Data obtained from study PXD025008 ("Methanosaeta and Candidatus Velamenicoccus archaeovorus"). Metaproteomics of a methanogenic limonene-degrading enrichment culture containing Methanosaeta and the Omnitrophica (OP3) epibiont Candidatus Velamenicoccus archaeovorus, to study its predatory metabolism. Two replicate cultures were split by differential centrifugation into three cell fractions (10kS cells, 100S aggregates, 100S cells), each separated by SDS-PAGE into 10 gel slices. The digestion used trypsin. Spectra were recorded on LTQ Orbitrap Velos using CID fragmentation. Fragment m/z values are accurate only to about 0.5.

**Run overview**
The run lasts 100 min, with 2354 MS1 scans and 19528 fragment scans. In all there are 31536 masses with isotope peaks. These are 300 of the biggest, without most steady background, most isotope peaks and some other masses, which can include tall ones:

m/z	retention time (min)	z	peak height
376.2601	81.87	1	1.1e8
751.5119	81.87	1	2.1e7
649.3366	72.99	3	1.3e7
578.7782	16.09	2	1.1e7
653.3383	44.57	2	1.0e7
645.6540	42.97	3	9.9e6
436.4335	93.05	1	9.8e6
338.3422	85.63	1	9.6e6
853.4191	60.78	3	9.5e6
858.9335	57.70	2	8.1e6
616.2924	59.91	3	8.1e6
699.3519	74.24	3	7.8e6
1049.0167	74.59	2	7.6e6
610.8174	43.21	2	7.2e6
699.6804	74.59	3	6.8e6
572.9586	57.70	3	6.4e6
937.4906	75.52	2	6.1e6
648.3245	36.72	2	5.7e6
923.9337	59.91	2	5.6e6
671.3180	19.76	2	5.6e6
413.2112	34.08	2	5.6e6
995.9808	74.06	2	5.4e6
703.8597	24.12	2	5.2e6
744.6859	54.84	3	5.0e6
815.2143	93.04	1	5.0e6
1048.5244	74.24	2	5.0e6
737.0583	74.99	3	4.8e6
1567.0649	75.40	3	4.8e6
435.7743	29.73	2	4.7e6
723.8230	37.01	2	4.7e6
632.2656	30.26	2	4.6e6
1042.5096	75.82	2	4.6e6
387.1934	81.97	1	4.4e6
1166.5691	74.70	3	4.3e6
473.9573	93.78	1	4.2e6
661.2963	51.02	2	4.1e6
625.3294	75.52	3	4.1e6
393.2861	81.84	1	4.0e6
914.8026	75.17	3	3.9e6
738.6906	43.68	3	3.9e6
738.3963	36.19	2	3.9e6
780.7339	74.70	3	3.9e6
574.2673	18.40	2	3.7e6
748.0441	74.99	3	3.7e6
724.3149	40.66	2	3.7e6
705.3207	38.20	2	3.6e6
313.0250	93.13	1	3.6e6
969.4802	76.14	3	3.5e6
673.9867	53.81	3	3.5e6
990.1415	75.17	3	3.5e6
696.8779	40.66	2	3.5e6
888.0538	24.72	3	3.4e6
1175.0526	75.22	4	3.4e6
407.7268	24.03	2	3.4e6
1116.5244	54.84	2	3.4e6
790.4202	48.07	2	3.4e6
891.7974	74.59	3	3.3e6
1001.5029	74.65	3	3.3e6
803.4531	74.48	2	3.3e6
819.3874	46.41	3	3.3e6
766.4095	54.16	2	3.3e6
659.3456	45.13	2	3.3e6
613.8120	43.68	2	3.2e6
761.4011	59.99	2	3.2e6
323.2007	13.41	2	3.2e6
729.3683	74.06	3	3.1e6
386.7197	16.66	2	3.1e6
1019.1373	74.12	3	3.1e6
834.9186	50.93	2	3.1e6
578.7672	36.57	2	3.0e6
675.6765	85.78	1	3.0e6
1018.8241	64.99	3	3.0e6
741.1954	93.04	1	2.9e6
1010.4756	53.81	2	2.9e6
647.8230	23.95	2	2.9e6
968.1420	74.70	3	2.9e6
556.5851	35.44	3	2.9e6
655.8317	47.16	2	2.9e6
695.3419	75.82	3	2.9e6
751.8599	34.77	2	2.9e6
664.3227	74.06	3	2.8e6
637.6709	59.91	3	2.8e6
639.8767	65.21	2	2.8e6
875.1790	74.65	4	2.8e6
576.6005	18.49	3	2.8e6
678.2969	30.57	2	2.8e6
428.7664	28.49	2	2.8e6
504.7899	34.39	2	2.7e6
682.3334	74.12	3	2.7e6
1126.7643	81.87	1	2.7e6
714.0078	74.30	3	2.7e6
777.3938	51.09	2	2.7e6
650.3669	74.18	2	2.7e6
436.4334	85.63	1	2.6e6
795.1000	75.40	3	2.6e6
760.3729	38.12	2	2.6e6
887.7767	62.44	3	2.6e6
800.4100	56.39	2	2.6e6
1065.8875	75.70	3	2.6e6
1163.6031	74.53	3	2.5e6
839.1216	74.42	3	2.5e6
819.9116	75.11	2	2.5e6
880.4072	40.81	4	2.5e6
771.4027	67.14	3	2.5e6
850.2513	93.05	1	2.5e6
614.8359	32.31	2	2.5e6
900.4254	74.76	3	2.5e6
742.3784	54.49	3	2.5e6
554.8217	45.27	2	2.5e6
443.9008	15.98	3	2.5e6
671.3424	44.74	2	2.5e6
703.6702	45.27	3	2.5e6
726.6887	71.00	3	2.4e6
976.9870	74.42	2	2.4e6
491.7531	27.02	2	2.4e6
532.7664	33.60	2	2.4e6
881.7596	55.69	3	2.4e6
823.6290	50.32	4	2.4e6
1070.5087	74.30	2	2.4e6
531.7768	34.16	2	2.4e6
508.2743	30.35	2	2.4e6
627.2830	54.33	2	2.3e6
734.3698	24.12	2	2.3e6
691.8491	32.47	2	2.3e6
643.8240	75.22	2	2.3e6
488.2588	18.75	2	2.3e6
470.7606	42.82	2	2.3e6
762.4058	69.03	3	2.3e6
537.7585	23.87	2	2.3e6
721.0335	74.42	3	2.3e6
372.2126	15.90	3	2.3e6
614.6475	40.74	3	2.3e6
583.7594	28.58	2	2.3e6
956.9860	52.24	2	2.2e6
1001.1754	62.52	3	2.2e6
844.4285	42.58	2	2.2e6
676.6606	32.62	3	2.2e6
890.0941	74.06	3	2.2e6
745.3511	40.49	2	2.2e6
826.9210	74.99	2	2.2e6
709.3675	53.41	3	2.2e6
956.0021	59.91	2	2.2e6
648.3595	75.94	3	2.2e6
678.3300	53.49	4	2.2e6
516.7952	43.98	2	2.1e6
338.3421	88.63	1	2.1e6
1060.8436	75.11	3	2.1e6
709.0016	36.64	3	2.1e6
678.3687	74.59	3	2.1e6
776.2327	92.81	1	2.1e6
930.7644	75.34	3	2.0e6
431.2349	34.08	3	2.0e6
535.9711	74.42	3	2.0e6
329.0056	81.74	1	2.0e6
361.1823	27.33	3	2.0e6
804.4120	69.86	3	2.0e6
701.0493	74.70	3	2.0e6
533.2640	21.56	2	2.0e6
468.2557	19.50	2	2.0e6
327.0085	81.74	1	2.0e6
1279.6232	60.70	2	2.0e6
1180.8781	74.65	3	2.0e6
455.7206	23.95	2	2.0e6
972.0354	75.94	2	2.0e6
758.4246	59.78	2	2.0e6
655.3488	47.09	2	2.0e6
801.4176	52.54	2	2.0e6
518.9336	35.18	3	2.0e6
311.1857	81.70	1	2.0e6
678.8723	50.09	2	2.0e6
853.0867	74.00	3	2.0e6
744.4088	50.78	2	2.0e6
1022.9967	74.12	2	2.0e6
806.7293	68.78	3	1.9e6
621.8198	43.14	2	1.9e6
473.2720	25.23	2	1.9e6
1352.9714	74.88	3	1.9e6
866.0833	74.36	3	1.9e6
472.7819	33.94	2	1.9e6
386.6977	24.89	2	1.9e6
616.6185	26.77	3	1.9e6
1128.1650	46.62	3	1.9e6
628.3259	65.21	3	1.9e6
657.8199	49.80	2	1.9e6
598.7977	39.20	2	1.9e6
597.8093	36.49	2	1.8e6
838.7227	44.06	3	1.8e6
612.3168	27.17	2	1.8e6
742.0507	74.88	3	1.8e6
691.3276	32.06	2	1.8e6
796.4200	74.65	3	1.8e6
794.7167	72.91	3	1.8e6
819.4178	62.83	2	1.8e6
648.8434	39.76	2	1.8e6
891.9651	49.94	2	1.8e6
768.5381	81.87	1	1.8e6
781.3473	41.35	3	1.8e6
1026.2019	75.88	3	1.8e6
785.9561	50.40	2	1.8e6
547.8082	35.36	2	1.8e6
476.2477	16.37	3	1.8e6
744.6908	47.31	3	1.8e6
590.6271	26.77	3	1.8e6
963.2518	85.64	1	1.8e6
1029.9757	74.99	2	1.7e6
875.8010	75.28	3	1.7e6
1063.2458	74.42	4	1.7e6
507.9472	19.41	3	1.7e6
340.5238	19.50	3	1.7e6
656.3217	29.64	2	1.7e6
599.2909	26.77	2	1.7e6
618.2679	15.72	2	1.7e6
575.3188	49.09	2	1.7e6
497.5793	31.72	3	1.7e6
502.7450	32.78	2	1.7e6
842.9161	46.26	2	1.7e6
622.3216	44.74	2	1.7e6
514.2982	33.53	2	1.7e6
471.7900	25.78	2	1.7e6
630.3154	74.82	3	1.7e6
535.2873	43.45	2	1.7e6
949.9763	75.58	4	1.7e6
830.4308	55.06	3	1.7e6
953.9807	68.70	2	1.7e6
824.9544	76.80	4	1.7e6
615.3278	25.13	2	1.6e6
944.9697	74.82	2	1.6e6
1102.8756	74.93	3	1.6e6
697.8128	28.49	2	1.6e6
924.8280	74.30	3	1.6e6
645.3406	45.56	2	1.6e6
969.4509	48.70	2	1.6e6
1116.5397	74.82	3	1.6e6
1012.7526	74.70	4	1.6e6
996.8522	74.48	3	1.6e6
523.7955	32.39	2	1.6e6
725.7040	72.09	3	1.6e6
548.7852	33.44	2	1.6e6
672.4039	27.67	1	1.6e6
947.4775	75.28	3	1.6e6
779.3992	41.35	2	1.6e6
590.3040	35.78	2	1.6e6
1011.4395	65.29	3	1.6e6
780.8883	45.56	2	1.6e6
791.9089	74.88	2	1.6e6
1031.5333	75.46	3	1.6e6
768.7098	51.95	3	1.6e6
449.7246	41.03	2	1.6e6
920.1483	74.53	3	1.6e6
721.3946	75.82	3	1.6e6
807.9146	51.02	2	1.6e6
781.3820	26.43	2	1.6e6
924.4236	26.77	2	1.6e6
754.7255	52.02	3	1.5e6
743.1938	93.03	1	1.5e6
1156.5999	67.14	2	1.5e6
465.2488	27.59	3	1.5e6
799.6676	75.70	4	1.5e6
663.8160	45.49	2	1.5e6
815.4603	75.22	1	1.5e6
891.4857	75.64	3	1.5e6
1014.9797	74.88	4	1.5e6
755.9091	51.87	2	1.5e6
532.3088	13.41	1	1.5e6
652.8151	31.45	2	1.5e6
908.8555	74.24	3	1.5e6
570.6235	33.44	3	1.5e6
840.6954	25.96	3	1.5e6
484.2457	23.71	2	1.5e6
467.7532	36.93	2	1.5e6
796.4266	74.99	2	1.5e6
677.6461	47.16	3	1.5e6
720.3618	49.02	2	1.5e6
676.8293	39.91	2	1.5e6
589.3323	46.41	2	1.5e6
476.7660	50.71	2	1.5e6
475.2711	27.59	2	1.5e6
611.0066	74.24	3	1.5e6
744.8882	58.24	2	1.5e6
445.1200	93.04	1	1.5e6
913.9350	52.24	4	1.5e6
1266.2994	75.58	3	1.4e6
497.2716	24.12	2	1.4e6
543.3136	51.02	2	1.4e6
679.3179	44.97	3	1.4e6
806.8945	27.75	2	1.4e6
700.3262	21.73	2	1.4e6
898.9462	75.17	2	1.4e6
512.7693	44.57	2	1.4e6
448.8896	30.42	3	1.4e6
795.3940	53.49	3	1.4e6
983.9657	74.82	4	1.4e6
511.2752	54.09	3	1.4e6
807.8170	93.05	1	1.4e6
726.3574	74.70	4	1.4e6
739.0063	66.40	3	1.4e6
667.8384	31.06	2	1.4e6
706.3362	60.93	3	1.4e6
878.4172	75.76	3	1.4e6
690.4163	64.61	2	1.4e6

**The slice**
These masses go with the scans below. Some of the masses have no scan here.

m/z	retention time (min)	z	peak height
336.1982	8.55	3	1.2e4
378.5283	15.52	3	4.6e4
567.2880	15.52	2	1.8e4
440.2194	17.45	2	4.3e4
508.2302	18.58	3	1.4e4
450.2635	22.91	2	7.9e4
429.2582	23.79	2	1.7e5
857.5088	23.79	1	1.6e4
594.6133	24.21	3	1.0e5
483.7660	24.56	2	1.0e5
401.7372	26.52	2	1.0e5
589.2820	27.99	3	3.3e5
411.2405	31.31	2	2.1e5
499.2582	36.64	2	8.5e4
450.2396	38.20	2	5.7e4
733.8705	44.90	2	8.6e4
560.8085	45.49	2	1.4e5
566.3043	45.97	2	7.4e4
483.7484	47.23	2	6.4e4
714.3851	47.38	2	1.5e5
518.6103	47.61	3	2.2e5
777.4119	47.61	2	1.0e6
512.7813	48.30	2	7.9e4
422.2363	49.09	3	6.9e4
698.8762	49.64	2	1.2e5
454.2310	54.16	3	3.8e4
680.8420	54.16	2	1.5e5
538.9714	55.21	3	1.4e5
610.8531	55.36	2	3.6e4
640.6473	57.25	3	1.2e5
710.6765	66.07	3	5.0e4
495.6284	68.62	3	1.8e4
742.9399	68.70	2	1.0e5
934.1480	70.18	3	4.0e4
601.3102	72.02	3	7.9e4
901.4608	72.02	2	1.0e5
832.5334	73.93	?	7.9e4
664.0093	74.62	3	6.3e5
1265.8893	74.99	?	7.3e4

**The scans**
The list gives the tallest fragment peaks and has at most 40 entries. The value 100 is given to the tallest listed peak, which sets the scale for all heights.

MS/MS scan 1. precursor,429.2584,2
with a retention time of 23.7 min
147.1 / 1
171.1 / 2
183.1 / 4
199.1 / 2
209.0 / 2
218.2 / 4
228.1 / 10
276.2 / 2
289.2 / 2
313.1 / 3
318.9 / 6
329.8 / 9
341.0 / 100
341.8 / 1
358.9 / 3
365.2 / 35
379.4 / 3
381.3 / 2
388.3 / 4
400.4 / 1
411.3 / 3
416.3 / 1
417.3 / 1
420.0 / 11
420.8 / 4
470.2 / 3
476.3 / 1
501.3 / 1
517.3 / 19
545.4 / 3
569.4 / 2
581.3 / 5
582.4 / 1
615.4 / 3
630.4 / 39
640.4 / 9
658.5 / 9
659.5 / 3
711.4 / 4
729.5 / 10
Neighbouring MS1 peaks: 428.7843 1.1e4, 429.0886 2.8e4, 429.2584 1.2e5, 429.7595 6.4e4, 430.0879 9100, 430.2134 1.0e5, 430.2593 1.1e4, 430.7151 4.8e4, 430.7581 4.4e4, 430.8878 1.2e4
Annotation: 147.1 y1, 218.2 y2, 289.2 y3, 388.3 y4, 517.3 y5, 630.4 y6, 729.5 y7, 365.2 y7^2+, 228.1 b3, 470.2 b5, 569.4 b6, 640.4 b7, 420.0 parent-H2O^2+
Best candidate: GAVLEVAAK
Certainty: 99%

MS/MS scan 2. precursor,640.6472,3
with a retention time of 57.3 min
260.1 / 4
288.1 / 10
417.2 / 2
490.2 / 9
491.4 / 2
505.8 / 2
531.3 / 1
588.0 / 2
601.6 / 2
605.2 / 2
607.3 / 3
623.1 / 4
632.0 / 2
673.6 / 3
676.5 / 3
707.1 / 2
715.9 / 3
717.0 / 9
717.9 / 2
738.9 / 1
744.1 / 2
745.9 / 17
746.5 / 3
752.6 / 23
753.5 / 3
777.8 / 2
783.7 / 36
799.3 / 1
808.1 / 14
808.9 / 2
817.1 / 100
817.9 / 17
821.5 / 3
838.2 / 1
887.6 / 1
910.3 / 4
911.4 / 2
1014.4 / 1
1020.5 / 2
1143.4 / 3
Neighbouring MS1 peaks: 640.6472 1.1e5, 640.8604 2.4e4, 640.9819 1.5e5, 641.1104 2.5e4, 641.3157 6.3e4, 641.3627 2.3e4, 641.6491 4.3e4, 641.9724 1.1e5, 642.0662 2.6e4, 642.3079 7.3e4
Annotation: 490.2 y4, 605.2 y5, 676.5 y6, 910.3 y8, 673.6 y12^2+, 717.0 y13^2+, 752.6 y14^2+, 817.1 y15^2+, 288.1 b2, 417.2 b3, 623.1 b11^2+, 715.9 b13^2+, 808.1 y15-H2O^2+, 260.1 a2, 491.4 y4 13C, 911.4 y8 13C
Best candidate: TWEASGHLQSFADPFVK
Certainty: 99%

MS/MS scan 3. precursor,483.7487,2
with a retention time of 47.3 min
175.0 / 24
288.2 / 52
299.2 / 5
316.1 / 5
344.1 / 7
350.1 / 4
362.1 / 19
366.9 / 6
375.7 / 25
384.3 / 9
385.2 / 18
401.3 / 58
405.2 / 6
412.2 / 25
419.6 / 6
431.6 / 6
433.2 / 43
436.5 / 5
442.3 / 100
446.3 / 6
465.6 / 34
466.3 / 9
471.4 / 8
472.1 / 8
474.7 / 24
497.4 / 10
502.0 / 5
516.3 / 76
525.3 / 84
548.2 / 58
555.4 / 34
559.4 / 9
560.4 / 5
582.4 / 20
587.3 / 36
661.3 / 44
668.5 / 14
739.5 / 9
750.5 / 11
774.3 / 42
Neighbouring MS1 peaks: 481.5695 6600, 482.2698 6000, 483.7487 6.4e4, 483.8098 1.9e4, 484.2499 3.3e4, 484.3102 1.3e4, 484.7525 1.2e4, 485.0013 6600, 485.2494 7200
Annotation: 175.0 y1, 288.2 y2, 401.3 y3, 516.3 y4, 587.3 y5, 750.5 y6, 375.7 y6^2+, 384.3 y3-NH3, 362.1 b3-H2O, 433.2 b4-H2O, 548.2 b5-H2O, 661.3 b6-H2O, 774.3 b7-H2O, 474.7 parent-H2O^2+
Best candidate: ESYADLLR
Certainty: 99%

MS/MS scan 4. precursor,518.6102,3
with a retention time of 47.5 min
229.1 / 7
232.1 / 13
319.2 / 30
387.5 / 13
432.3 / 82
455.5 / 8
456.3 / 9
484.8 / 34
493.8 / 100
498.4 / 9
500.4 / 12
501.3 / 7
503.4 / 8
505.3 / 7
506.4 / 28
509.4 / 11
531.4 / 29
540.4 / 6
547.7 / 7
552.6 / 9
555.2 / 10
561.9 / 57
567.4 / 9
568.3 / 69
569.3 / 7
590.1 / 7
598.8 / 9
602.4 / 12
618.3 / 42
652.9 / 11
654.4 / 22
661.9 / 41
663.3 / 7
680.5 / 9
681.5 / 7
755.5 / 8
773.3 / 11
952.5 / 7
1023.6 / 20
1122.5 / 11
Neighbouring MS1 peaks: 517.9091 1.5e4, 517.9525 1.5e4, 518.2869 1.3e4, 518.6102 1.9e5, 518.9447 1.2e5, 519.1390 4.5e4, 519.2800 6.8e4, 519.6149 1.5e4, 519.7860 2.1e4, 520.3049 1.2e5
Annotation: 232.1 y2, 319.2 y3, 432.3 y4, 531.4 y5, 602.4 y6, 493.8 y10^2+, 598.8 y12^2+, 663.3 y13^2+, 229.1 b2, 568.3 b5, 952.5 b9, 1023.6 b10, 1122.5 b11, 561.9 b11^2+, 618.3 b12^2+, 661.9 b13^2+, 484.8 y10-H2O^2+, 590.1 y12-H2O^2+, 654.4 y13-H2O^2+, 503.4 b10-H2O^2+, 652.9 b13-H2O^2+, 540.4 a5, 569.3 b5 13C
Best candidate: IDEPIPTGEAVISGR
Certainty: 99%

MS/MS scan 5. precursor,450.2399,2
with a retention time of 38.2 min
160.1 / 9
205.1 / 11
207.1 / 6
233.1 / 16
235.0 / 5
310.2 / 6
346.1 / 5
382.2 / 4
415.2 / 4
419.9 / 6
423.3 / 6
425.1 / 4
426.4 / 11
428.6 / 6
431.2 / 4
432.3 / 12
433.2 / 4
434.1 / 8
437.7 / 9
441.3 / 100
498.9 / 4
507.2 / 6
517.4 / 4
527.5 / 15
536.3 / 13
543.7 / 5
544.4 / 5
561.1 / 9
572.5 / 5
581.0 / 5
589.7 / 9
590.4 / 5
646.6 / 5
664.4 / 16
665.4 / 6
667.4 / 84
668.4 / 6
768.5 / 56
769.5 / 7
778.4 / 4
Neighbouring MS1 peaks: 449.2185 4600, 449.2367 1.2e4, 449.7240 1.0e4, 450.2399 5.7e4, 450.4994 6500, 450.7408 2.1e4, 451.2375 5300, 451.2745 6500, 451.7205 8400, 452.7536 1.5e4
Annotation: 310.2 y2, 423.3 y3, 536.3 y4, 667.4 y5, 768.5 y6, 233.1 b2, 590.4 b5, 346.1 b3-H2O, 205.1 a2, 441.3 parent-H2O^2+, 668.4 y5 13C, 769.5 y6 13C
Best candidate: MTMIIYK
Certainty: 99%

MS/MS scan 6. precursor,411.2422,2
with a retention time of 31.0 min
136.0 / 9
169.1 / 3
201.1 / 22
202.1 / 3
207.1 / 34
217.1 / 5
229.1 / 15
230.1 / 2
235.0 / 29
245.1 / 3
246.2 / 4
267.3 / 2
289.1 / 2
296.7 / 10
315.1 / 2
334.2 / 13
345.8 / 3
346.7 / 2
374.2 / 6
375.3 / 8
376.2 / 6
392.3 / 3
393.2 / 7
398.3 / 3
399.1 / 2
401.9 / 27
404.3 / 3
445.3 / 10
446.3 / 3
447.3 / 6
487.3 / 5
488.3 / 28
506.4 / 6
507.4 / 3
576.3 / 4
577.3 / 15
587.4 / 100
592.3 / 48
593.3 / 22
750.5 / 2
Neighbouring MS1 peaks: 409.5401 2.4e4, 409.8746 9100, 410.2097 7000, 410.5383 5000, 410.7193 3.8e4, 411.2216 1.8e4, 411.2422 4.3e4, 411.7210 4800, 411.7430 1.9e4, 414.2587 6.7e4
Annotation: 246.2 y2, 375.3 y3, 488.3 y4, 587.4 y5, 750.5 y6, 235.0 b2, 334.2 b3, 447.3 b4, 576.3 b5, 229.1 y2-NH3, 217.1 b2-H2O, 207.1 a2, 136.0 Y immonium
Best candidate: AYVLEVK
Certainty: 99%

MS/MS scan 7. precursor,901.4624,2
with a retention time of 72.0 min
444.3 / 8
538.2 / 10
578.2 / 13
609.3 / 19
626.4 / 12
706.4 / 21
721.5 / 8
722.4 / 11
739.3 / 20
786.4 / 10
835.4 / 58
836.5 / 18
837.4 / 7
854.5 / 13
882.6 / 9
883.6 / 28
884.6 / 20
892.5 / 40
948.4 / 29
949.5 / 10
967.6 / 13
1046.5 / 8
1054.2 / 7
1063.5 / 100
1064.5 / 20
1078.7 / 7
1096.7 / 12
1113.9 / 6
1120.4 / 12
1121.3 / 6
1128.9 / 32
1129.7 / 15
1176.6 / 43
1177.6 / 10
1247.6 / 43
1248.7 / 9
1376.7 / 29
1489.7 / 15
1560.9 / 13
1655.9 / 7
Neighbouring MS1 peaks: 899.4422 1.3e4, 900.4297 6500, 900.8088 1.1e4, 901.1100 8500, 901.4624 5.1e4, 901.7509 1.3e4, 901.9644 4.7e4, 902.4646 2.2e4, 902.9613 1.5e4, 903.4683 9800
Annotation: 578.2 y4, 706.4 y5, 835.4 y6, 948.4 y7, 1063.5 y8, 1176.6 y9, 1247.6 y10, 1376.7 y11, 1489.7 y12, 1560.9 y13, 626.4 b6, 739.3 b7, 854.5 b8, 967.6 b9, 1096.7 b10, 1046.5 y8-NH3, 538.2 b5-NH3, 609.3 b6-NH3, 721.5 b7-H2O, 722.4 b7-NH3, 1078.7 b10-H2O, 892.5 parent-H2O^2+, 949.5 y7 13C, 1064.5 y8 13C, 1177.6 y9 13C, 1248.7 y10 13C
Best candidate: QLALEAIDIEQNWMK
Certainty: 99%

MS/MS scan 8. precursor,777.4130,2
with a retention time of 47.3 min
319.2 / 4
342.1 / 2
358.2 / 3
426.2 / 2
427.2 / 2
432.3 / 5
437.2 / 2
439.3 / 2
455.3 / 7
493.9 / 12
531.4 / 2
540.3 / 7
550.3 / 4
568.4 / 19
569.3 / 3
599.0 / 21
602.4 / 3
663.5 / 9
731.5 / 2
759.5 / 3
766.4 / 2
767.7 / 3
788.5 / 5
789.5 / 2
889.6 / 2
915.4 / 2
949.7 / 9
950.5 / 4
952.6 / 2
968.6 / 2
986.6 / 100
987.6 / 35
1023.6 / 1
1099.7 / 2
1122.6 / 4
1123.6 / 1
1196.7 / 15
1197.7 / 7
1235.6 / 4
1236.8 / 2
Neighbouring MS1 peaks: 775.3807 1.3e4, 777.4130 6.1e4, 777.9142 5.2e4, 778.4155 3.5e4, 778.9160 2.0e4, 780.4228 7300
Same neutral mass as scan 4, in a different charge state and at about the same time. The peaks in common include scan 4's b11, y3, y4, y5, y6, y10^2+, y12^2+ and y13^2+.
Annotation: 319.2 y3, 432.3 y4, 531.4 y5, 602.4 y6, 788.5 y8, 889.6 y9, 986.6 y10, 493.9 y10^2+, 1196.7 y12, 599.0 y12^2+, 663.5 y13^2+, 358.2 b3, 455.3 b4, 568.4 b5, 766.4 b7, 952.6 b9, 1023.6 b10, 1122.6 b11, 1235.6 b12, 968.6 y10-H2O, 437.2 b4-H2O, 550.3 b5-H2O, 540.3 a5, 569.3 b5 13C, 789.5 y8 13C, 987.6 y10 13C, 1123.6 b11 13C, 1197.7 y12 13C, 1236.8 b12 13C
Best candidate: IDEPIPTGEAVISGR
Certainty: 99%

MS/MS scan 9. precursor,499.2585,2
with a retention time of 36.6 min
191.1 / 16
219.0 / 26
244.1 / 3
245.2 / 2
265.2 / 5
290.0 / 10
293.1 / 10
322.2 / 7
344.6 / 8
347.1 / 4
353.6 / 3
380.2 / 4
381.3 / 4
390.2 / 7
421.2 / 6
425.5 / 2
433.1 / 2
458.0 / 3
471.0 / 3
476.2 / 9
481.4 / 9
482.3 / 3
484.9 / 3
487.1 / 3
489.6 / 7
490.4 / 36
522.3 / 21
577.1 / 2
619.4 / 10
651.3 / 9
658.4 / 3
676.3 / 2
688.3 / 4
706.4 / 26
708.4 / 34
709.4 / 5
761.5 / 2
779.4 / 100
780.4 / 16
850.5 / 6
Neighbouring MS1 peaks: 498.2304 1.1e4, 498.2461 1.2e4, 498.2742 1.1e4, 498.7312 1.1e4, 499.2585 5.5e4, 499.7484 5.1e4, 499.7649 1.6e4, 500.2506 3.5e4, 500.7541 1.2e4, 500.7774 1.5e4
Annotation: 322.2 y2, 421.2 y3, 522.3 y4, 651.3 y5, 708.4 y6, 779.4 y7, 390.2 y7^2+, 850.5 y8, 219.0 b2, 290.0 b3, 347.1 b4, 476.2 b5, 577.1 b6, 676.3 b7, 658.4 b7-H2O, 191.1 a2, 490.4 parent-H2O^2+, 709.4 y6 13C, 780.4 y7 13C
Best candidate: FAAGETVFR
Certainty: 99%

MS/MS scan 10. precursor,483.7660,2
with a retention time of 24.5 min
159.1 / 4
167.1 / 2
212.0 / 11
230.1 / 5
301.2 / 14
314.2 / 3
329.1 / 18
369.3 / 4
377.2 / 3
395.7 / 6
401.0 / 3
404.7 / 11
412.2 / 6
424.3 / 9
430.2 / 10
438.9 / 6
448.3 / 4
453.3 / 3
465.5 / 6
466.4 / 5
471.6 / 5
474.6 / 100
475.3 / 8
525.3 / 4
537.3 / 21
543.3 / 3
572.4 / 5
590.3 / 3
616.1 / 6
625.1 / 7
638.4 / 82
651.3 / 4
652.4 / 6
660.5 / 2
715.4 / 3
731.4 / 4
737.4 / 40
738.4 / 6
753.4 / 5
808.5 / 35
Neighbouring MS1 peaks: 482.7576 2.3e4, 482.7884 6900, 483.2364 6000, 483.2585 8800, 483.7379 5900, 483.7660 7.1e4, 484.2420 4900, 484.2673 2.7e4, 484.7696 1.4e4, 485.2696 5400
Annotation: 424.3 y3, 537.3 y4, 638.4 y5, 737.4 y6, 369.3 y6^2+, 808.5 y7, 404.7 y7^2+, 448.3 y8^2+, 159.1 b2, 230.1 b3, 329.1 b4, 430.2 b5, 543.3 b6, 212.0 b3-H2O, 412.2 b5-H2O, 525.3 b6-H2O, 301.2 a4, 474.6 parent-H2O^2+, 738.4 y6 13C
Best candidate: ASAVTINYK
Certainty: 99%

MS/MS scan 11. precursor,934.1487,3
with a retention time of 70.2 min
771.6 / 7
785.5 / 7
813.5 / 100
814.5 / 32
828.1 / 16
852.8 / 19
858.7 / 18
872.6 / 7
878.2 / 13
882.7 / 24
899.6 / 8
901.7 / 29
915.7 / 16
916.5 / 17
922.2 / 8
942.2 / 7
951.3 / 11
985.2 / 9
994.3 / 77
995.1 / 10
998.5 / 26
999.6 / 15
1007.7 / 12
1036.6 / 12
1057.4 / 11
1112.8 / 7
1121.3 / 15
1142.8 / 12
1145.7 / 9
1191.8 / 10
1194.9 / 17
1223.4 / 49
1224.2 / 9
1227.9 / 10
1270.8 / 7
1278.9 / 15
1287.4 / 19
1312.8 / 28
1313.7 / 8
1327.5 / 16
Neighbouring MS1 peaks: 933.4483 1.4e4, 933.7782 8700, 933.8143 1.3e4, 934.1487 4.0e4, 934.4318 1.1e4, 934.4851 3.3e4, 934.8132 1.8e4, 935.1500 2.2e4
Annotation: 813.5 y8, 998.5 y10, 1145.7 y11, 882.7 y17^2+, 951.3 y18^2+, 1007.7 y19^2+, 1057.4 y20^2+, 1121.3 y21^2+, 1194.9 y22^2+, 1223.4 y23^2+, 1287.4 y24^2+, 858.7 y24^3+, 899.6 b8, 1036.6 b9, 828.1 b15^2+, 901.7 b16^2+, 994.3 b18^2+, 1142.8 b21^2+, 1270.8 b24^2+, 1327.5 b25^2+, 942.2 y18-H2O^2+, 985.2 b18-H2O^2+, 814.5 y8 13C, 999.6 y10 13C
Best candidate: ILQGFQVLHPMGFDAFGQPAENAAIK at M+1
Certainty: 99%

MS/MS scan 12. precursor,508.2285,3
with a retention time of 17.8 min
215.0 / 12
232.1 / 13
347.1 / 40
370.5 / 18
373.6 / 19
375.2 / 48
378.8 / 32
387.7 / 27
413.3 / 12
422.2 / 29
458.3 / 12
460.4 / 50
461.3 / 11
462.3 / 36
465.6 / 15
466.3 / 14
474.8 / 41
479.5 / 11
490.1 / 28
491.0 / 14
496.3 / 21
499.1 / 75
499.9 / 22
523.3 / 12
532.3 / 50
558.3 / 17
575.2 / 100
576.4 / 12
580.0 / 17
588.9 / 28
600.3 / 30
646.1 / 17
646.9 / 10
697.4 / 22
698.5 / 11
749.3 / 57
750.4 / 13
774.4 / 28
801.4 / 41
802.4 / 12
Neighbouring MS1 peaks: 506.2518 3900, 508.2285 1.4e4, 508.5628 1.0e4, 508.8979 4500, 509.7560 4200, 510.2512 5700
Annotation: 232.1 y2, 347.1 y3, 460.4 y4, 575.2 y5, 749.3 y6, 375.2 y6^2+, 462.3 y7^2+, 499.1 b4, 600.3 b5, 774.4 b6, 387.7 b6^2+, 474.8 b7^2+, 532.3 b8^2+, 588.9 b9^2+, 558.3 y5-NH3, 378.8 b6-H2O^2+, 523.3 b8-H2O^2+, 580.0 b9-H2O^2+, 461.3 y4 13C, 499.9 b4 13C, 576.4 y5 13C, 750.4 y6 13C
Best candidate: VRQDTC[Propionamide]C[Propionamide]DIDGR
Certainty: 99%

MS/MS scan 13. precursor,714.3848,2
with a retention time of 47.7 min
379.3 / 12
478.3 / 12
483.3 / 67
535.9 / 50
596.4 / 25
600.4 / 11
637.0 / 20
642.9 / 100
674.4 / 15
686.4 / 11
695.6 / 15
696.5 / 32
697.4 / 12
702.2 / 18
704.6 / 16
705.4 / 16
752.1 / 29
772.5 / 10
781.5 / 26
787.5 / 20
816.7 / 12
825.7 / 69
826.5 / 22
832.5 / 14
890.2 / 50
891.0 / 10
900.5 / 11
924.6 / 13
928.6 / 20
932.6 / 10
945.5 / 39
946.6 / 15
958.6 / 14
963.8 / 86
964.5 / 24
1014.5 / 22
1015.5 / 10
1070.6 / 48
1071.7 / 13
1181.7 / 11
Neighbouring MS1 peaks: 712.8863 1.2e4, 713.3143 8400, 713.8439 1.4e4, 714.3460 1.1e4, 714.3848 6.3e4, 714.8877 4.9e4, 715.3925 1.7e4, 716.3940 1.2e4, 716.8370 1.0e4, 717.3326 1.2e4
Annotation: 483.3 y4, 596.4 y5, 781.5 y7, 832.5 b7, 945.5 b8, 928.6 b8-NH3, 705.4 parent-H2O^2+, 946.6 b8 13C
Best candidate: YLEQLNALPNPR
Certainty: 90%

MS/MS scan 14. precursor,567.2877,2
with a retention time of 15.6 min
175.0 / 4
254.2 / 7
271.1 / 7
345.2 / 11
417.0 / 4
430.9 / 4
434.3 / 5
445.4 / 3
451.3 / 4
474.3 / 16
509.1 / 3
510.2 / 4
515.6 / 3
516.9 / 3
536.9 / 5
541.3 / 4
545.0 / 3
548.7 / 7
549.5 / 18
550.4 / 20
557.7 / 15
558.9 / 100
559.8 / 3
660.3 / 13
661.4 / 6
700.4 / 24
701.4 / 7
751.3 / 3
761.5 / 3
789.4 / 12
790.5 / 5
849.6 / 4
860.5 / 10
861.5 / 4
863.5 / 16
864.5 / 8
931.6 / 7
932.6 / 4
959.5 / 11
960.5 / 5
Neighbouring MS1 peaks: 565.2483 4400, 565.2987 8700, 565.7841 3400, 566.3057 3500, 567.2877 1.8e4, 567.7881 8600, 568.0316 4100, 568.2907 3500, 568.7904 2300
Annotation: 175.0 y1, 345.2 y3, 474.3 y4, 700.4 y6, 863.5 y7, 271.1 b2, 434.3 b3, 660.3 b5, 789.4 b6, 860.5 b7, 959.5 b8, 254.2 b2-NH3, 761.5 a6, 931.6 a8, 661.4 b5 13C, 701.4 y6 13C, 790.5 b6 13C, 861.5 b7 13C, 864.5 y7 13C, 960.5 b8 13C
Best candidate: NRYPEEAVR
Certainty: 99%

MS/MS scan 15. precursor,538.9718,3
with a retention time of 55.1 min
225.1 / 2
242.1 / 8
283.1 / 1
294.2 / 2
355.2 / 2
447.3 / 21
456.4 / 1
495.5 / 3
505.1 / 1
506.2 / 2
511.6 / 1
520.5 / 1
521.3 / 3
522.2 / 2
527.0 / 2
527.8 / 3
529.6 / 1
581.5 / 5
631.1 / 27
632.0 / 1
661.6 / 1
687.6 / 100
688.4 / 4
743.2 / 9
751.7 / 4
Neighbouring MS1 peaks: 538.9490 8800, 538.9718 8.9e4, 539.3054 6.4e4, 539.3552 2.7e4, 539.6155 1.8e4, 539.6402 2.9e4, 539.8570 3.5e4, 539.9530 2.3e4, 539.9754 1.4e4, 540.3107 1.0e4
Annotation: 294.2 y2, 447.3 y6^2+, 581.5 y9^2+, 631.1 y10^2+, 687.6 y11^2+, 751.7 y12^2+, 242.1 b2, 355.2 b3, 743.2 y12-NH3^2+, 225.1 b2-NH3
Best candidate: LQIVAPVREWEFK
Certainty: 99%

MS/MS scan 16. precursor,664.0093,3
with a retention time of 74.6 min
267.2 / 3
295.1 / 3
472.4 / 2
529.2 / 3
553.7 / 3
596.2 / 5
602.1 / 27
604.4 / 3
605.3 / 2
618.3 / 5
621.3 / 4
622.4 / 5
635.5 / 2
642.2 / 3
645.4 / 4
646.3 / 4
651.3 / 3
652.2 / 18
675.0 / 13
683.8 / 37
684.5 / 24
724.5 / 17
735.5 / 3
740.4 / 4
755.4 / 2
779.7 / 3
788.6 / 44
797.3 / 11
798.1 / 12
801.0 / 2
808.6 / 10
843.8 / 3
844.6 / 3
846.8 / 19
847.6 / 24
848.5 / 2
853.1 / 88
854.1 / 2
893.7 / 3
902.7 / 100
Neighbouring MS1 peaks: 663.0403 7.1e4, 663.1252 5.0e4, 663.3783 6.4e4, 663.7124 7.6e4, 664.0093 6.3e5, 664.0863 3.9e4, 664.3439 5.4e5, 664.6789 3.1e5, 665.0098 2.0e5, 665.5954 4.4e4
Annotation: 267.2 y4^2+, 618.3 y10^2+, 675.0 y11^2+, 724.5 y12^2+, 788.6 y13^2+, 853.1 y14^2+, 902.7 y15^2+, 602.1 y15^3+, 642.2 b6, 755.4 b7, 646.3 y5-H2O
Best candidate: GEVEQVLELTLDMTERK
Certainty: 99%

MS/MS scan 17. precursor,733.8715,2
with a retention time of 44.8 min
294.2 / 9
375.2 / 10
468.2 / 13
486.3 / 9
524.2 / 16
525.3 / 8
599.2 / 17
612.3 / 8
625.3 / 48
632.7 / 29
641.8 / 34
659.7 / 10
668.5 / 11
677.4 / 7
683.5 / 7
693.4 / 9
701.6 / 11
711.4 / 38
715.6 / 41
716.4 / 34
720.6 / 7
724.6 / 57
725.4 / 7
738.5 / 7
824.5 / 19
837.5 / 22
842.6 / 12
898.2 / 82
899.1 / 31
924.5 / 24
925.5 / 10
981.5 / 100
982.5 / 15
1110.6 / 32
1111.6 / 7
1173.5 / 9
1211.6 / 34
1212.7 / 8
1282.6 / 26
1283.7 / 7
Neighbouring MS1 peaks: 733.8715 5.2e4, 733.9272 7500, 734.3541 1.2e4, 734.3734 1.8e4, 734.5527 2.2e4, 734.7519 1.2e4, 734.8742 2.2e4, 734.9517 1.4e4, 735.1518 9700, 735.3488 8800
Annotation: 294.2 y2, 524.2 y4, 625.3 y5, 738.5 y6, 837.5 y7, 924.5 y8, 981.5 y9, 1110.6 y10, 1211.6 y11, 1282.6 y12, 641.8 y12^2+, 677.4 y13^2+, 486.3 b5, 842.6 b9, 1173.5 b12, 668.5 y13-H2O^2+, 468.2 b5-H2O, 612.3 b7-H2O, 711.4 b8-H2O, 824.5 b9-H2O, 724.6 parent-H2O^2+, 982.5 y9 13C, 1111.6 y10 13C, 1212.7 y11 13C, 1283.7 y12 13C
Best candidate: IAATEGSVITDDFK
Certainty: 99%

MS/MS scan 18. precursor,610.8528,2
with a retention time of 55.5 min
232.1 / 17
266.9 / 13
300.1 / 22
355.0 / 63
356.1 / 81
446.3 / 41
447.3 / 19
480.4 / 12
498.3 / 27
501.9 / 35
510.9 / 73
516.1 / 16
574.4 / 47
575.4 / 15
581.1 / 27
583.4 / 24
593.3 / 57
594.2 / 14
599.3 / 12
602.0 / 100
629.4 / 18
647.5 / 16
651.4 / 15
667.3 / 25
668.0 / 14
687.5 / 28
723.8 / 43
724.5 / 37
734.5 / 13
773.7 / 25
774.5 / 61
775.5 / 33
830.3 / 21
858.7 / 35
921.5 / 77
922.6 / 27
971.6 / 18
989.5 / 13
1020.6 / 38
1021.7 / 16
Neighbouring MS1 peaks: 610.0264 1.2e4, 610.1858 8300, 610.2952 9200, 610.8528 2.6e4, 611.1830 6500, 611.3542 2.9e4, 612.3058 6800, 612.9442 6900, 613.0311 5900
Annotation: 232.1 y2, 446.3 y4, 574.4 y5, 687.5 y6, 774.5 y7, 921.5 y8, 1020.6 y9, 510.9 y9^2+, 300.1 b3, 447.3 b4, 647.5 b6, 989.5 b9, 629.4 b6-H2O, 971.6 b9-H2O, 602.0 parent-H2O^2+, 575.4 y5 13C, 922.6 y8 13C, 1021.7 y9 13C
Best candidate: SIVFSIQTIGR
Certainty: 99%

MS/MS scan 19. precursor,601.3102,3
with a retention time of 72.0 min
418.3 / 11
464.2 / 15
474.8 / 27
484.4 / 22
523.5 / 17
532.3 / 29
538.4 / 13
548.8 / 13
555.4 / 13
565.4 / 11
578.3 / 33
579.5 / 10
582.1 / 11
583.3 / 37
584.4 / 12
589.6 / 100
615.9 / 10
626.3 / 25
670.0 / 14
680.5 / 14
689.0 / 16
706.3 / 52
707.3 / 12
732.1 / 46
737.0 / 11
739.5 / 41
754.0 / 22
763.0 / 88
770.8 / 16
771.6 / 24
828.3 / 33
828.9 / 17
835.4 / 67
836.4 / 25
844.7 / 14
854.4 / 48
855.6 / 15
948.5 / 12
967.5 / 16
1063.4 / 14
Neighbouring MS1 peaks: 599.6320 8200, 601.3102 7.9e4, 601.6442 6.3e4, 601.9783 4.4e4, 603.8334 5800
The same neutral mass as scan 7, at another charge and at about the same time. Recurring here: that scan's b7, b8, b9, y4, y5, y6, y7 and y8.
Annotation: 464.2 y3, 578.3 y4, 706.3 y5, 835.4 y6, 418.3 y6^2+, 948.5 y7, 474.8 y7^2+, 1063.4 y8, 532.3 y8^2+, 689.0 y11^2+, 555.4 b5, 626.3 b6, 739.5 b7, 854.4 b8, 967.5 b9, 484.4 b9^2+, 548.8 b10^2+, 670.0 b12^2+, 763.0 b13^2+, 828.3 b14^2+, 754.0 b13-H2O^2+, 579.5 y4 13C, 707.3 y5 13C, 836.4 y6 13C, 855.6 b8 13C
Best candidate: QLALEAIDIEQNWMK
Certainty: 99%

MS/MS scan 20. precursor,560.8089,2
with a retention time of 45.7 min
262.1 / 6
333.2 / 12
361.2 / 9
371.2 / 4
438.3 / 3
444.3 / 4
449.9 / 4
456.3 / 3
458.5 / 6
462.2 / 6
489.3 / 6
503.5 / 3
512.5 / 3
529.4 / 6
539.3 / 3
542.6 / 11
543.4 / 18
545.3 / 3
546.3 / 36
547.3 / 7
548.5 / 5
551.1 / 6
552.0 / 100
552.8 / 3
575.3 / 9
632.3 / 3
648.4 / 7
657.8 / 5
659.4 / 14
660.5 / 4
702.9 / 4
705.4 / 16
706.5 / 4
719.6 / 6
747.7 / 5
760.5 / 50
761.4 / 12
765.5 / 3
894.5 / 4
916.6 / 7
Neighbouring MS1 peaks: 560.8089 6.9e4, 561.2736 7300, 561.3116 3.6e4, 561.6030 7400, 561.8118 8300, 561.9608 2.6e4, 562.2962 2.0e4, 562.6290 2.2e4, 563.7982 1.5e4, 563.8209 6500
Annotation: 489.3 y4, 546.3 y5, 659.4 y6, 760.5 y7, 916.6 y9, 262.1 b3, 361.2 b4, 462.2 b5, 575.3 b6, 632.3 b7, 529.4 y5-NH3, 444.3 b5-H2O, 333.2 a4, 552.0 parent-H2O^2+, 660.5 y6 13C, 761.4 y7 13C
Best candidate: GFGVTLGNSLR
Certainty: 99%

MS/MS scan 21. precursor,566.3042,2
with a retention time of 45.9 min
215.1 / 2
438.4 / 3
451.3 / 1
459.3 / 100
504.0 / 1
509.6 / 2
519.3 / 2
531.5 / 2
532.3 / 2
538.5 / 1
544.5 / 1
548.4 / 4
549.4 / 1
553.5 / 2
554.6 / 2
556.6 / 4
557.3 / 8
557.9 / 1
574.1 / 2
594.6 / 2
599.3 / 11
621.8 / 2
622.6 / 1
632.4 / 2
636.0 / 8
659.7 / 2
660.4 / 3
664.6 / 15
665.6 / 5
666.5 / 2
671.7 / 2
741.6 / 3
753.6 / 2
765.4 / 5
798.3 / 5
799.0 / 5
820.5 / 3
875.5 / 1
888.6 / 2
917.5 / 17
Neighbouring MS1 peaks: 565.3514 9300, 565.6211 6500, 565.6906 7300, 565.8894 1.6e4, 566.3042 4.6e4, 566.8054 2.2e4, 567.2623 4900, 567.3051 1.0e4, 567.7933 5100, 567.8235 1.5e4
Annotation: 820.5 y8, 917.5 y9, 459.3 y9^2+, 215.1 b2, 557.3 parent-H2O^2+
Best candidate: ITPGMLMAAAR
Certainty: 99%

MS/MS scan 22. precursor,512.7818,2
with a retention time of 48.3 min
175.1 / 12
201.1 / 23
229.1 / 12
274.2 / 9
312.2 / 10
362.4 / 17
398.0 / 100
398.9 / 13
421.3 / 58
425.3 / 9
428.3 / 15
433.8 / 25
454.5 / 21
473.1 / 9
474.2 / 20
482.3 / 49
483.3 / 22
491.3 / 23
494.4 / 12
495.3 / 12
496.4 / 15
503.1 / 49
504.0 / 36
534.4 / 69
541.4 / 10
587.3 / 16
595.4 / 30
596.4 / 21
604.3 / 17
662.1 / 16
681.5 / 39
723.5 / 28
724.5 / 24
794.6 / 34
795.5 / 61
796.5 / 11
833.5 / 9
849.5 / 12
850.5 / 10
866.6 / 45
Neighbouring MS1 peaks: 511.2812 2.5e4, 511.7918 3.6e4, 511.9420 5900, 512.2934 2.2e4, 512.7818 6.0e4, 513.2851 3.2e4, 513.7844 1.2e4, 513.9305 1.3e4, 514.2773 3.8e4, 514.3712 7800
Annotation: 175.1 y1, 274.2 y2, 421.3 y3, 534.4 y4, 681.5 y5, 795.5 y6, 866.6 y7, 433.8 y7^2+, 491.3 b5, 604.3 b6, 849.5 y7-NH3, 474.2 b5-NH3, 587.3 b6-NH3, 833.5 b8-NH3, 796.5 y6 13C
Best candidate: SAANFIFVR
Certainty: 99%

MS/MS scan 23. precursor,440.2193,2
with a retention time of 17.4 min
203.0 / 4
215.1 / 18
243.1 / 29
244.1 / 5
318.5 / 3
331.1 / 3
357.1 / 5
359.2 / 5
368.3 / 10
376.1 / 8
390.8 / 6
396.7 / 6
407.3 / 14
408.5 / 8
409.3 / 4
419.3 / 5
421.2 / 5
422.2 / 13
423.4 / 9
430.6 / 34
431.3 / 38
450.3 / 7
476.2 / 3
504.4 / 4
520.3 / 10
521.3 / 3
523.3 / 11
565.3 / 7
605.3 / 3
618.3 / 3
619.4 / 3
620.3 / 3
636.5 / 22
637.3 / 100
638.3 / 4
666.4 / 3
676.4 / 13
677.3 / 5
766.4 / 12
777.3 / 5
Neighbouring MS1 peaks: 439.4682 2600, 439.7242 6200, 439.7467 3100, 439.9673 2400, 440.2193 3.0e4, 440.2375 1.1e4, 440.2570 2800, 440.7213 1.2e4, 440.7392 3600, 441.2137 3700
Annotation: 376.1 y3, 523.3 y4, 637.3 y5, 766.4 y6, 243.1 b2, 357.1 b3, 618.3 b5, 359.2 y3-NH3, 619.4 y5-H2O, 215.1 a2, 476.2 a4, 431.3 parent-H2O^2+, 638.3 y5 13C
Best candidate: IENFNSR
Certainty: 99%

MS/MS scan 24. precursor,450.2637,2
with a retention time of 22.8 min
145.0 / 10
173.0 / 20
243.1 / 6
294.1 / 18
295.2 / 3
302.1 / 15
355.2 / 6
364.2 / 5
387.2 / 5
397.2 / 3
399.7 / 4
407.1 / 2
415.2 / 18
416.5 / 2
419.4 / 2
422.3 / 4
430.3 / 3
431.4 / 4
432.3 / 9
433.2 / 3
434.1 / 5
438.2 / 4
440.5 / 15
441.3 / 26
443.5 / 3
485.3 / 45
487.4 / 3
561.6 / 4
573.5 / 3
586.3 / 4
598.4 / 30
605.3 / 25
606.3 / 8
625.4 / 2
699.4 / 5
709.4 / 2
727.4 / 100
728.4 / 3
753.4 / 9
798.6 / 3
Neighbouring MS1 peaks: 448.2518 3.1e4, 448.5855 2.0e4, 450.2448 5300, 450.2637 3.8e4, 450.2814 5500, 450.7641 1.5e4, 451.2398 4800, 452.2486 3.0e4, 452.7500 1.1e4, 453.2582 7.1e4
Annotation: 485.3 y4, 243.1 y4^2+, 598.4 y5, 727.4 y6, 364.2 y6^2+, 798.6 y7, 399.7 y7^2+, 173.0 b2, 302.1 b3, 415.2 b4, 625.4 b6, 753.4 b7, 709.4 y6-H2O, 397.2 b4-H2O, 145.0 a2, 387.2 a4, 441.3 parent-H2O^2+, 728.4 y6 13C
Best candidate: TAEIPIQK
Certainty: 99%

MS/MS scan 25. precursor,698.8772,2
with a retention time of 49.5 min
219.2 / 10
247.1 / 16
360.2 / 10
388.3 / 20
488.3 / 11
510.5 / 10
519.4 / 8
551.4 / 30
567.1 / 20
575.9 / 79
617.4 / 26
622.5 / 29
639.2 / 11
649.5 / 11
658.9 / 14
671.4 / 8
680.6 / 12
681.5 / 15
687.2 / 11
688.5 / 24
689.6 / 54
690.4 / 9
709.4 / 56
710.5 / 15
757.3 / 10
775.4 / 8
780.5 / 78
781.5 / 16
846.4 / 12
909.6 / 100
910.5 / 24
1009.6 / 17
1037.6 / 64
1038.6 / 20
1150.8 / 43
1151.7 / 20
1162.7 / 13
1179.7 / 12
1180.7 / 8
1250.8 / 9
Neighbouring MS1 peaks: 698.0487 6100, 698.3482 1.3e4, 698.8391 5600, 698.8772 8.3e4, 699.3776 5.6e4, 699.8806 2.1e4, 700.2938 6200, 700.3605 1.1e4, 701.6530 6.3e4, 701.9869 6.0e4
Annotation: 388.3 y4, 551.4 y5, 622.5 y6, 709.4 y7, 780.5 y8, 909.6 y9, 1037.6 y10, 519.4 y10^2+, 1150.8 y11, 575.9 y11^2+, 649.5 y12^2+, 247.1 b2, 360.2 b3, 488.3 b4, 617.4 b5, 688.5 b6, 775.4 b7, 846.4 b8, 1009.6 b9, 1179.7 b11, 1250.8 b12, 510.5 y10-H2O^2+, 671.4 b6-NH3, 1162.7 b11-NH3, 219.2 a2, 689.6 parent-H2O^2+, 710.5 y7 13C, 781.5 y8 13C, 910.5 y9 13C, 1038.6 y10 13C, 1151.7 y11 13C, 1180.7 b11 13C
Best candidate: VFLQEASAYGLAK
Certainty: 99%

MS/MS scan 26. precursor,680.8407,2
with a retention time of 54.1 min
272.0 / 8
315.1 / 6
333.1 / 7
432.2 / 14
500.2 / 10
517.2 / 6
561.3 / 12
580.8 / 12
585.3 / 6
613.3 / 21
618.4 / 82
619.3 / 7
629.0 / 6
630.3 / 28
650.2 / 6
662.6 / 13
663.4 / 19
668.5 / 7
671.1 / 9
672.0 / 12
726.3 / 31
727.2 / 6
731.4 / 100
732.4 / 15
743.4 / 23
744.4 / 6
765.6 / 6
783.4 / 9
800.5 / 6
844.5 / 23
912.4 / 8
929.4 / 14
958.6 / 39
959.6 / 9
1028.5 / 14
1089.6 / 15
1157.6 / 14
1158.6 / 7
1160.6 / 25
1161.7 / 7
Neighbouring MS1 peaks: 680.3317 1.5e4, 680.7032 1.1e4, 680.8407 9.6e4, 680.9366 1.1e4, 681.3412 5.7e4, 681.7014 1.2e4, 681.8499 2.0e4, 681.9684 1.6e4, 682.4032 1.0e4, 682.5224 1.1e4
Annotation: 333.1 y3, 432.2 y4, 561.3 y5, 618.4 y6, 731.4 y7, 844.5 y8, 958.6 y9, 1089.6 y10, 1160.6 y11, 580.8 y11^2+, 272.0 b3, 517.2 b5, 630.3 b6, 743.4 b7, 800.5 b8, 929.4 b9, 1028.5 b10, 1157.6 b11, 315.1 y3-H2O, 500.2 b5-NH3, 613.3 b6-NH3, 726.3 b7-NH3, 783.4 b8-NH3, 912.4 b9-NH3, 672.0 parent-H2O^2+, 619.3 y6 13C, 727.2 b7-NH3 13C, 732.4 y7 13C, 744.4 b7 13C, 959.6 y9 13C, 1158.6 b11 13C, 1161.7 y11 13C
Best candidate: AEAMNILGEVEGK
Certainty: 99%

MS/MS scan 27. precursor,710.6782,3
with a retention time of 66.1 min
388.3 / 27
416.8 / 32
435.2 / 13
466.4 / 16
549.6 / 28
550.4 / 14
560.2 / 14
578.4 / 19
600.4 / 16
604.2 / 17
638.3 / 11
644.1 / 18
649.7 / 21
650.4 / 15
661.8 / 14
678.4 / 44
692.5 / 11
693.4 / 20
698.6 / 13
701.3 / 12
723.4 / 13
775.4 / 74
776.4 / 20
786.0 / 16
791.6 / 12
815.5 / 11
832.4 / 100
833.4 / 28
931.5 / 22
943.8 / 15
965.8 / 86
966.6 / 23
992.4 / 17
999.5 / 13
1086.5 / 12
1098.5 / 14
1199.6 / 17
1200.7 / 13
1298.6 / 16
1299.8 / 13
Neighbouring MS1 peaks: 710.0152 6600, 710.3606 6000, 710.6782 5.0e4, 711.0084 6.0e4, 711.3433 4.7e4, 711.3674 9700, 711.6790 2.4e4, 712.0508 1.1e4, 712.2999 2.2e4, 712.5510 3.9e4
Annotation: 435.2 y3, 678.4 y5, 775.4 y6, 388.3 y6^2+, 832.4 y7, 416.8 y7^2+, 931.5 y8, 466.4 y8^2+, 604.2 y10^2+, 786.0 y13^2+, 965.8 y16^2+, 560.2 b5, 723.4 b6, 1086.5 b9, 1199.6 b10, 600.4 b10^2+, 1298.6 b11, 649.7 b11^2+, 791.6 b14^2+, 833.4 y7 13C, 1200.7 b10 13C, 1299.8 b11 13C
Best candidate: AEPYVYAEYLVGPENPYR
Certainty: 99%

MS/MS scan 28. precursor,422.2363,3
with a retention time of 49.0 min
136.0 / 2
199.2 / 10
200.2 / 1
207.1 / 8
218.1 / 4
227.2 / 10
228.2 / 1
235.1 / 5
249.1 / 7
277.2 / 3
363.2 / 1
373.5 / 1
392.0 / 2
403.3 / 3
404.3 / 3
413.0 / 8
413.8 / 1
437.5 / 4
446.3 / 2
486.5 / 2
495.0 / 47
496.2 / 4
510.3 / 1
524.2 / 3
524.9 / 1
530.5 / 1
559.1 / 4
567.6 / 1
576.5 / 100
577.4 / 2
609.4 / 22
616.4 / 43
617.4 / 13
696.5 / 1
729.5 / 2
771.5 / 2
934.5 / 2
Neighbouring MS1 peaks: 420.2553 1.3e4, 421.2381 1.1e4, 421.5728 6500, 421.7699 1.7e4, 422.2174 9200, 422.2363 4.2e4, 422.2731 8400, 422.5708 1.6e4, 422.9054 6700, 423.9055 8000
Annotation: 218.1 y2, 446.3 y4, 437.5 y7^2+, 495.0 y8^2+, 576.5 y9^2+, 277.2 b2, 392.0 b3, 524.2 b8^2+, 249.1 a2
Best candidate: IYDWLKVEAK
Certainty: 99%

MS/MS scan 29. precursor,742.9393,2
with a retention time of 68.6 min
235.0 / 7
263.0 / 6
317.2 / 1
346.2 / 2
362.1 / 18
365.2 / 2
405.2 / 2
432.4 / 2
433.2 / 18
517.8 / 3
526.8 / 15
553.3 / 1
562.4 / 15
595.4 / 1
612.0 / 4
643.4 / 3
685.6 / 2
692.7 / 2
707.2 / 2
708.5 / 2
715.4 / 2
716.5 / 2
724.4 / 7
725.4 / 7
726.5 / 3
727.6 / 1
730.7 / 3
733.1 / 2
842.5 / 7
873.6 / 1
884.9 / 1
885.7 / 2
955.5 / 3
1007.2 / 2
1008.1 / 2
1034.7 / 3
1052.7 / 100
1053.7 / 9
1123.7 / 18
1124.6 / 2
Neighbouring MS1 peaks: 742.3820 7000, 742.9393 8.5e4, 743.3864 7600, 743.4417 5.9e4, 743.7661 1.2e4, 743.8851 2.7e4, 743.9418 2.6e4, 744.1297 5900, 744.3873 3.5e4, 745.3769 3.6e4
Annotation: 842.5 y8, 955.5 y9, 1052.7 y10, 526.8 y10^2+, 1123.7 y11, 562.4 y11^2+, 612.0 y12^2+, 685.6 y13^2+, 263.0 b2, 362.1 b3, 433.2 b4, 643.4 b6, 724.4 y7-NH3, 1034.7 y10-H2O, 517.8 y10-H2O^2+, 235.0 a2, 1053.7 y10 13C, 1124.6 y11 13C
Best candidate: DFVAPLTPVVSVIK
Certainty: 90%

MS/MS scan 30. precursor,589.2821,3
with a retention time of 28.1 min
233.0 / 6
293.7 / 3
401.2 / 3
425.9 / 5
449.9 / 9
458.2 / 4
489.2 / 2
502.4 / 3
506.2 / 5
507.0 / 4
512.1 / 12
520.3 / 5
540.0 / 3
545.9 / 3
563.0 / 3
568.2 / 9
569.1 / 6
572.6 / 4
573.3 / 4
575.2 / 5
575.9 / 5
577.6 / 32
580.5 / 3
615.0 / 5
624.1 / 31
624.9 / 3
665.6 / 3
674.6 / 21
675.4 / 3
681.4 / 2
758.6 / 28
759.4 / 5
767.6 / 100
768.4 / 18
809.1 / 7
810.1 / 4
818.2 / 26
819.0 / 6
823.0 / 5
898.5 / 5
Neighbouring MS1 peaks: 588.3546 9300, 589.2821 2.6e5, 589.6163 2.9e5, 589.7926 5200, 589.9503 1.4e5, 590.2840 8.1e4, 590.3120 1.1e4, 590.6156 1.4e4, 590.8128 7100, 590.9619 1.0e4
Annotation: 489.2 y5, 898.5 y10, 449.9 y10^2+, 575.2 y12^2+, 624.1 y13^2+, 674.6 y14^2+, 767.6 y15^2+, 818.2 y16^2+, 233.0 b2, 520.3 b4, 568.2 y6-H2O, 758.6 y15-H2O^2+, 512.1 b9^2+ or y15^3+
Best candidate: MTWTPHNPGGTPPTSGK
Certainty: 99%

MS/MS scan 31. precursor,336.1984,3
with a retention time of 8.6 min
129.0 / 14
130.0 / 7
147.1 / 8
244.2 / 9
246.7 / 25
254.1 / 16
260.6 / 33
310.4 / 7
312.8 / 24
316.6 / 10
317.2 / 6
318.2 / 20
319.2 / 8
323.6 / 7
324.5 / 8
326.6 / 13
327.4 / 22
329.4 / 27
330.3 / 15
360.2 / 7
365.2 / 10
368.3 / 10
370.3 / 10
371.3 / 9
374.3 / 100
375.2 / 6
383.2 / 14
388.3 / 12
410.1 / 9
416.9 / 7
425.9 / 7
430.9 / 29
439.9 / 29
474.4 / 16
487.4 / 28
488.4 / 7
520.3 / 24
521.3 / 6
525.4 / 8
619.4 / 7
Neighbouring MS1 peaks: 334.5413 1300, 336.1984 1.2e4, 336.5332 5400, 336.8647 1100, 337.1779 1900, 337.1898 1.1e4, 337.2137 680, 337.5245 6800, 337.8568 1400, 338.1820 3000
Annotation: 147.1 y1, 388.3 y3, 487.4 y4, 244.2 y4^2+, 312.8 y5^2+, 425.9 y7^2+, 254.1 b2, 383.2 b3, 520.3 b4, 260.6 b4^2+, 619.4 b5, 310.4 b5^2+, 374.3 b6^2+, 430.9 b7^2+, 370.3 y3-H2O, 416.9 y7-H2O^2+, 365.2 b3-H2O or b6-H2O^2+, 488.4 y4 13C, 521.3 b4 13C
Best candidate: RPEHVQLK
Certainty: 99%

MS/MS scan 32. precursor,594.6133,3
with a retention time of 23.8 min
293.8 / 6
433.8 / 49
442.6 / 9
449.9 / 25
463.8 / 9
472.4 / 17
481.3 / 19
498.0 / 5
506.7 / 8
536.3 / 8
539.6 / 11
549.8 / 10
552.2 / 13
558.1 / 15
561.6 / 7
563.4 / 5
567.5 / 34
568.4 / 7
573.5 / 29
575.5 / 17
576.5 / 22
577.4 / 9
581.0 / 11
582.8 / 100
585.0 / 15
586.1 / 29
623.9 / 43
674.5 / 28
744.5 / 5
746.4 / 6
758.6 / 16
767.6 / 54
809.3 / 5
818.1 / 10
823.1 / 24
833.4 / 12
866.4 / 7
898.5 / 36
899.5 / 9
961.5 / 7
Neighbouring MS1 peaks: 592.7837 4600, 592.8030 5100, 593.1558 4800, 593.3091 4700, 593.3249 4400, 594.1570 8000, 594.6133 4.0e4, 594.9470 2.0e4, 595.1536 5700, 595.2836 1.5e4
Against scan 30, the neutral mass is about 15.99 Da heavier. Recurring here: that scan's y10, y10^2+, y12^2+, y13^2+, y14^2+, y15^2+ and y16^2+. Moved by the same mass: that scan's b4 to 536.3.
Annotation: 586.1 y6, 293.8 y6^2+, 744.5 y8, 898.5 y10, 449.9 y10^2+, 506.7 y11^2+, 575.5 y12^2+, 623.9 y13^2+, 674.5 y14^2+, 767.6 y15^2+, 818.1 y16^2+, 536.3 b4, 746.4 b14^2+, 498.0 y11-H2O^2+, 758.6 y15-H2O^2+, 866.4 b7-H2O, 899.5 y10 13C
Best candidate: M[Oxidation]TWTPHNPGGTPPTSGK
Certainty: 99%

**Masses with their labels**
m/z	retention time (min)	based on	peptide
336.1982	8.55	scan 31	RPEHVQLK
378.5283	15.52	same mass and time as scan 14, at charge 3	NRYPEEAVR
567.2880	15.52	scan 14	NRYPEEAVR
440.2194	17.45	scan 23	IENFNSR
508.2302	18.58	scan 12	VRQDTC[Propionamide]C[Propionamide]DIDGR
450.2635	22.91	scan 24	TAEIPIQK
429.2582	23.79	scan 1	GAVLEVAAK
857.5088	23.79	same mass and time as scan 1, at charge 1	GAVLEVAAK
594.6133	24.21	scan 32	M[Oxidation]TWTPHNPGGTPPTSGK
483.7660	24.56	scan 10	ASAVTINYK
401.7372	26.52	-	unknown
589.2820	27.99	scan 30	MTWTPHNPGGTPPTSGK
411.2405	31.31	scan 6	AYVLEVK
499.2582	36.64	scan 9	FAAGETVFR
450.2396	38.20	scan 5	MTMIIYK
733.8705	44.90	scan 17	IAATEGSVITDDFK
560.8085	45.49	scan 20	GFGVTLGNSLR
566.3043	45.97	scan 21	ITPGMLMAAAR
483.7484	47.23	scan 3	ESYADLLR
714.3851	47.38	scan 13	YLEQLNALPNPR
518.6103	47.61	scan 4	IDEPIPTGEAVISGR
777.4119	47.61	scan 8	IDEPIPTGEAVISGR
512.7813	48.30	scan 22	SAANFIFVR
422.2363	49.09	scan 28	IYDWLKVEAK
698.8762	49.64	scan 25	VFLQEASAYGLAK
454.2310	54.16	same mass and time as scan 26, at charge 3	AEAMNILGEVEGK
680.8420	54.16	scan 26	AEAMNILGEVEGK
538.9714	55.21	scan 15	LQIVAPVREWEFK
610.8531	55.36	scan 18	SIVFSIQTIGR
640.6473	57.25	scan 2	TWEASGHLQSFADPFVK
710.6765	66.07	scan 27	AEPYVYAEYLVGPENPYR
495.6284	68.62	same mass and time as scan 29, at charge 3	DFVAPLTPVVSVIK
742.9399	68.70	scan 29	DFVAPLTPVVSVIK
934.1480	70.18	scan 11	ILQGFQVLHPMGFDAFGQPAENAAIK at M+1
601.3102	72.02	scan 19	QLALEAIDIEQNWMK
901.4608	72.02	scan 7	QLALEAIDIEQNWMK
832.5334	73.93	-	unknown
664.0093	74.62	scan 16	GEVEQVLELTLDMTERK
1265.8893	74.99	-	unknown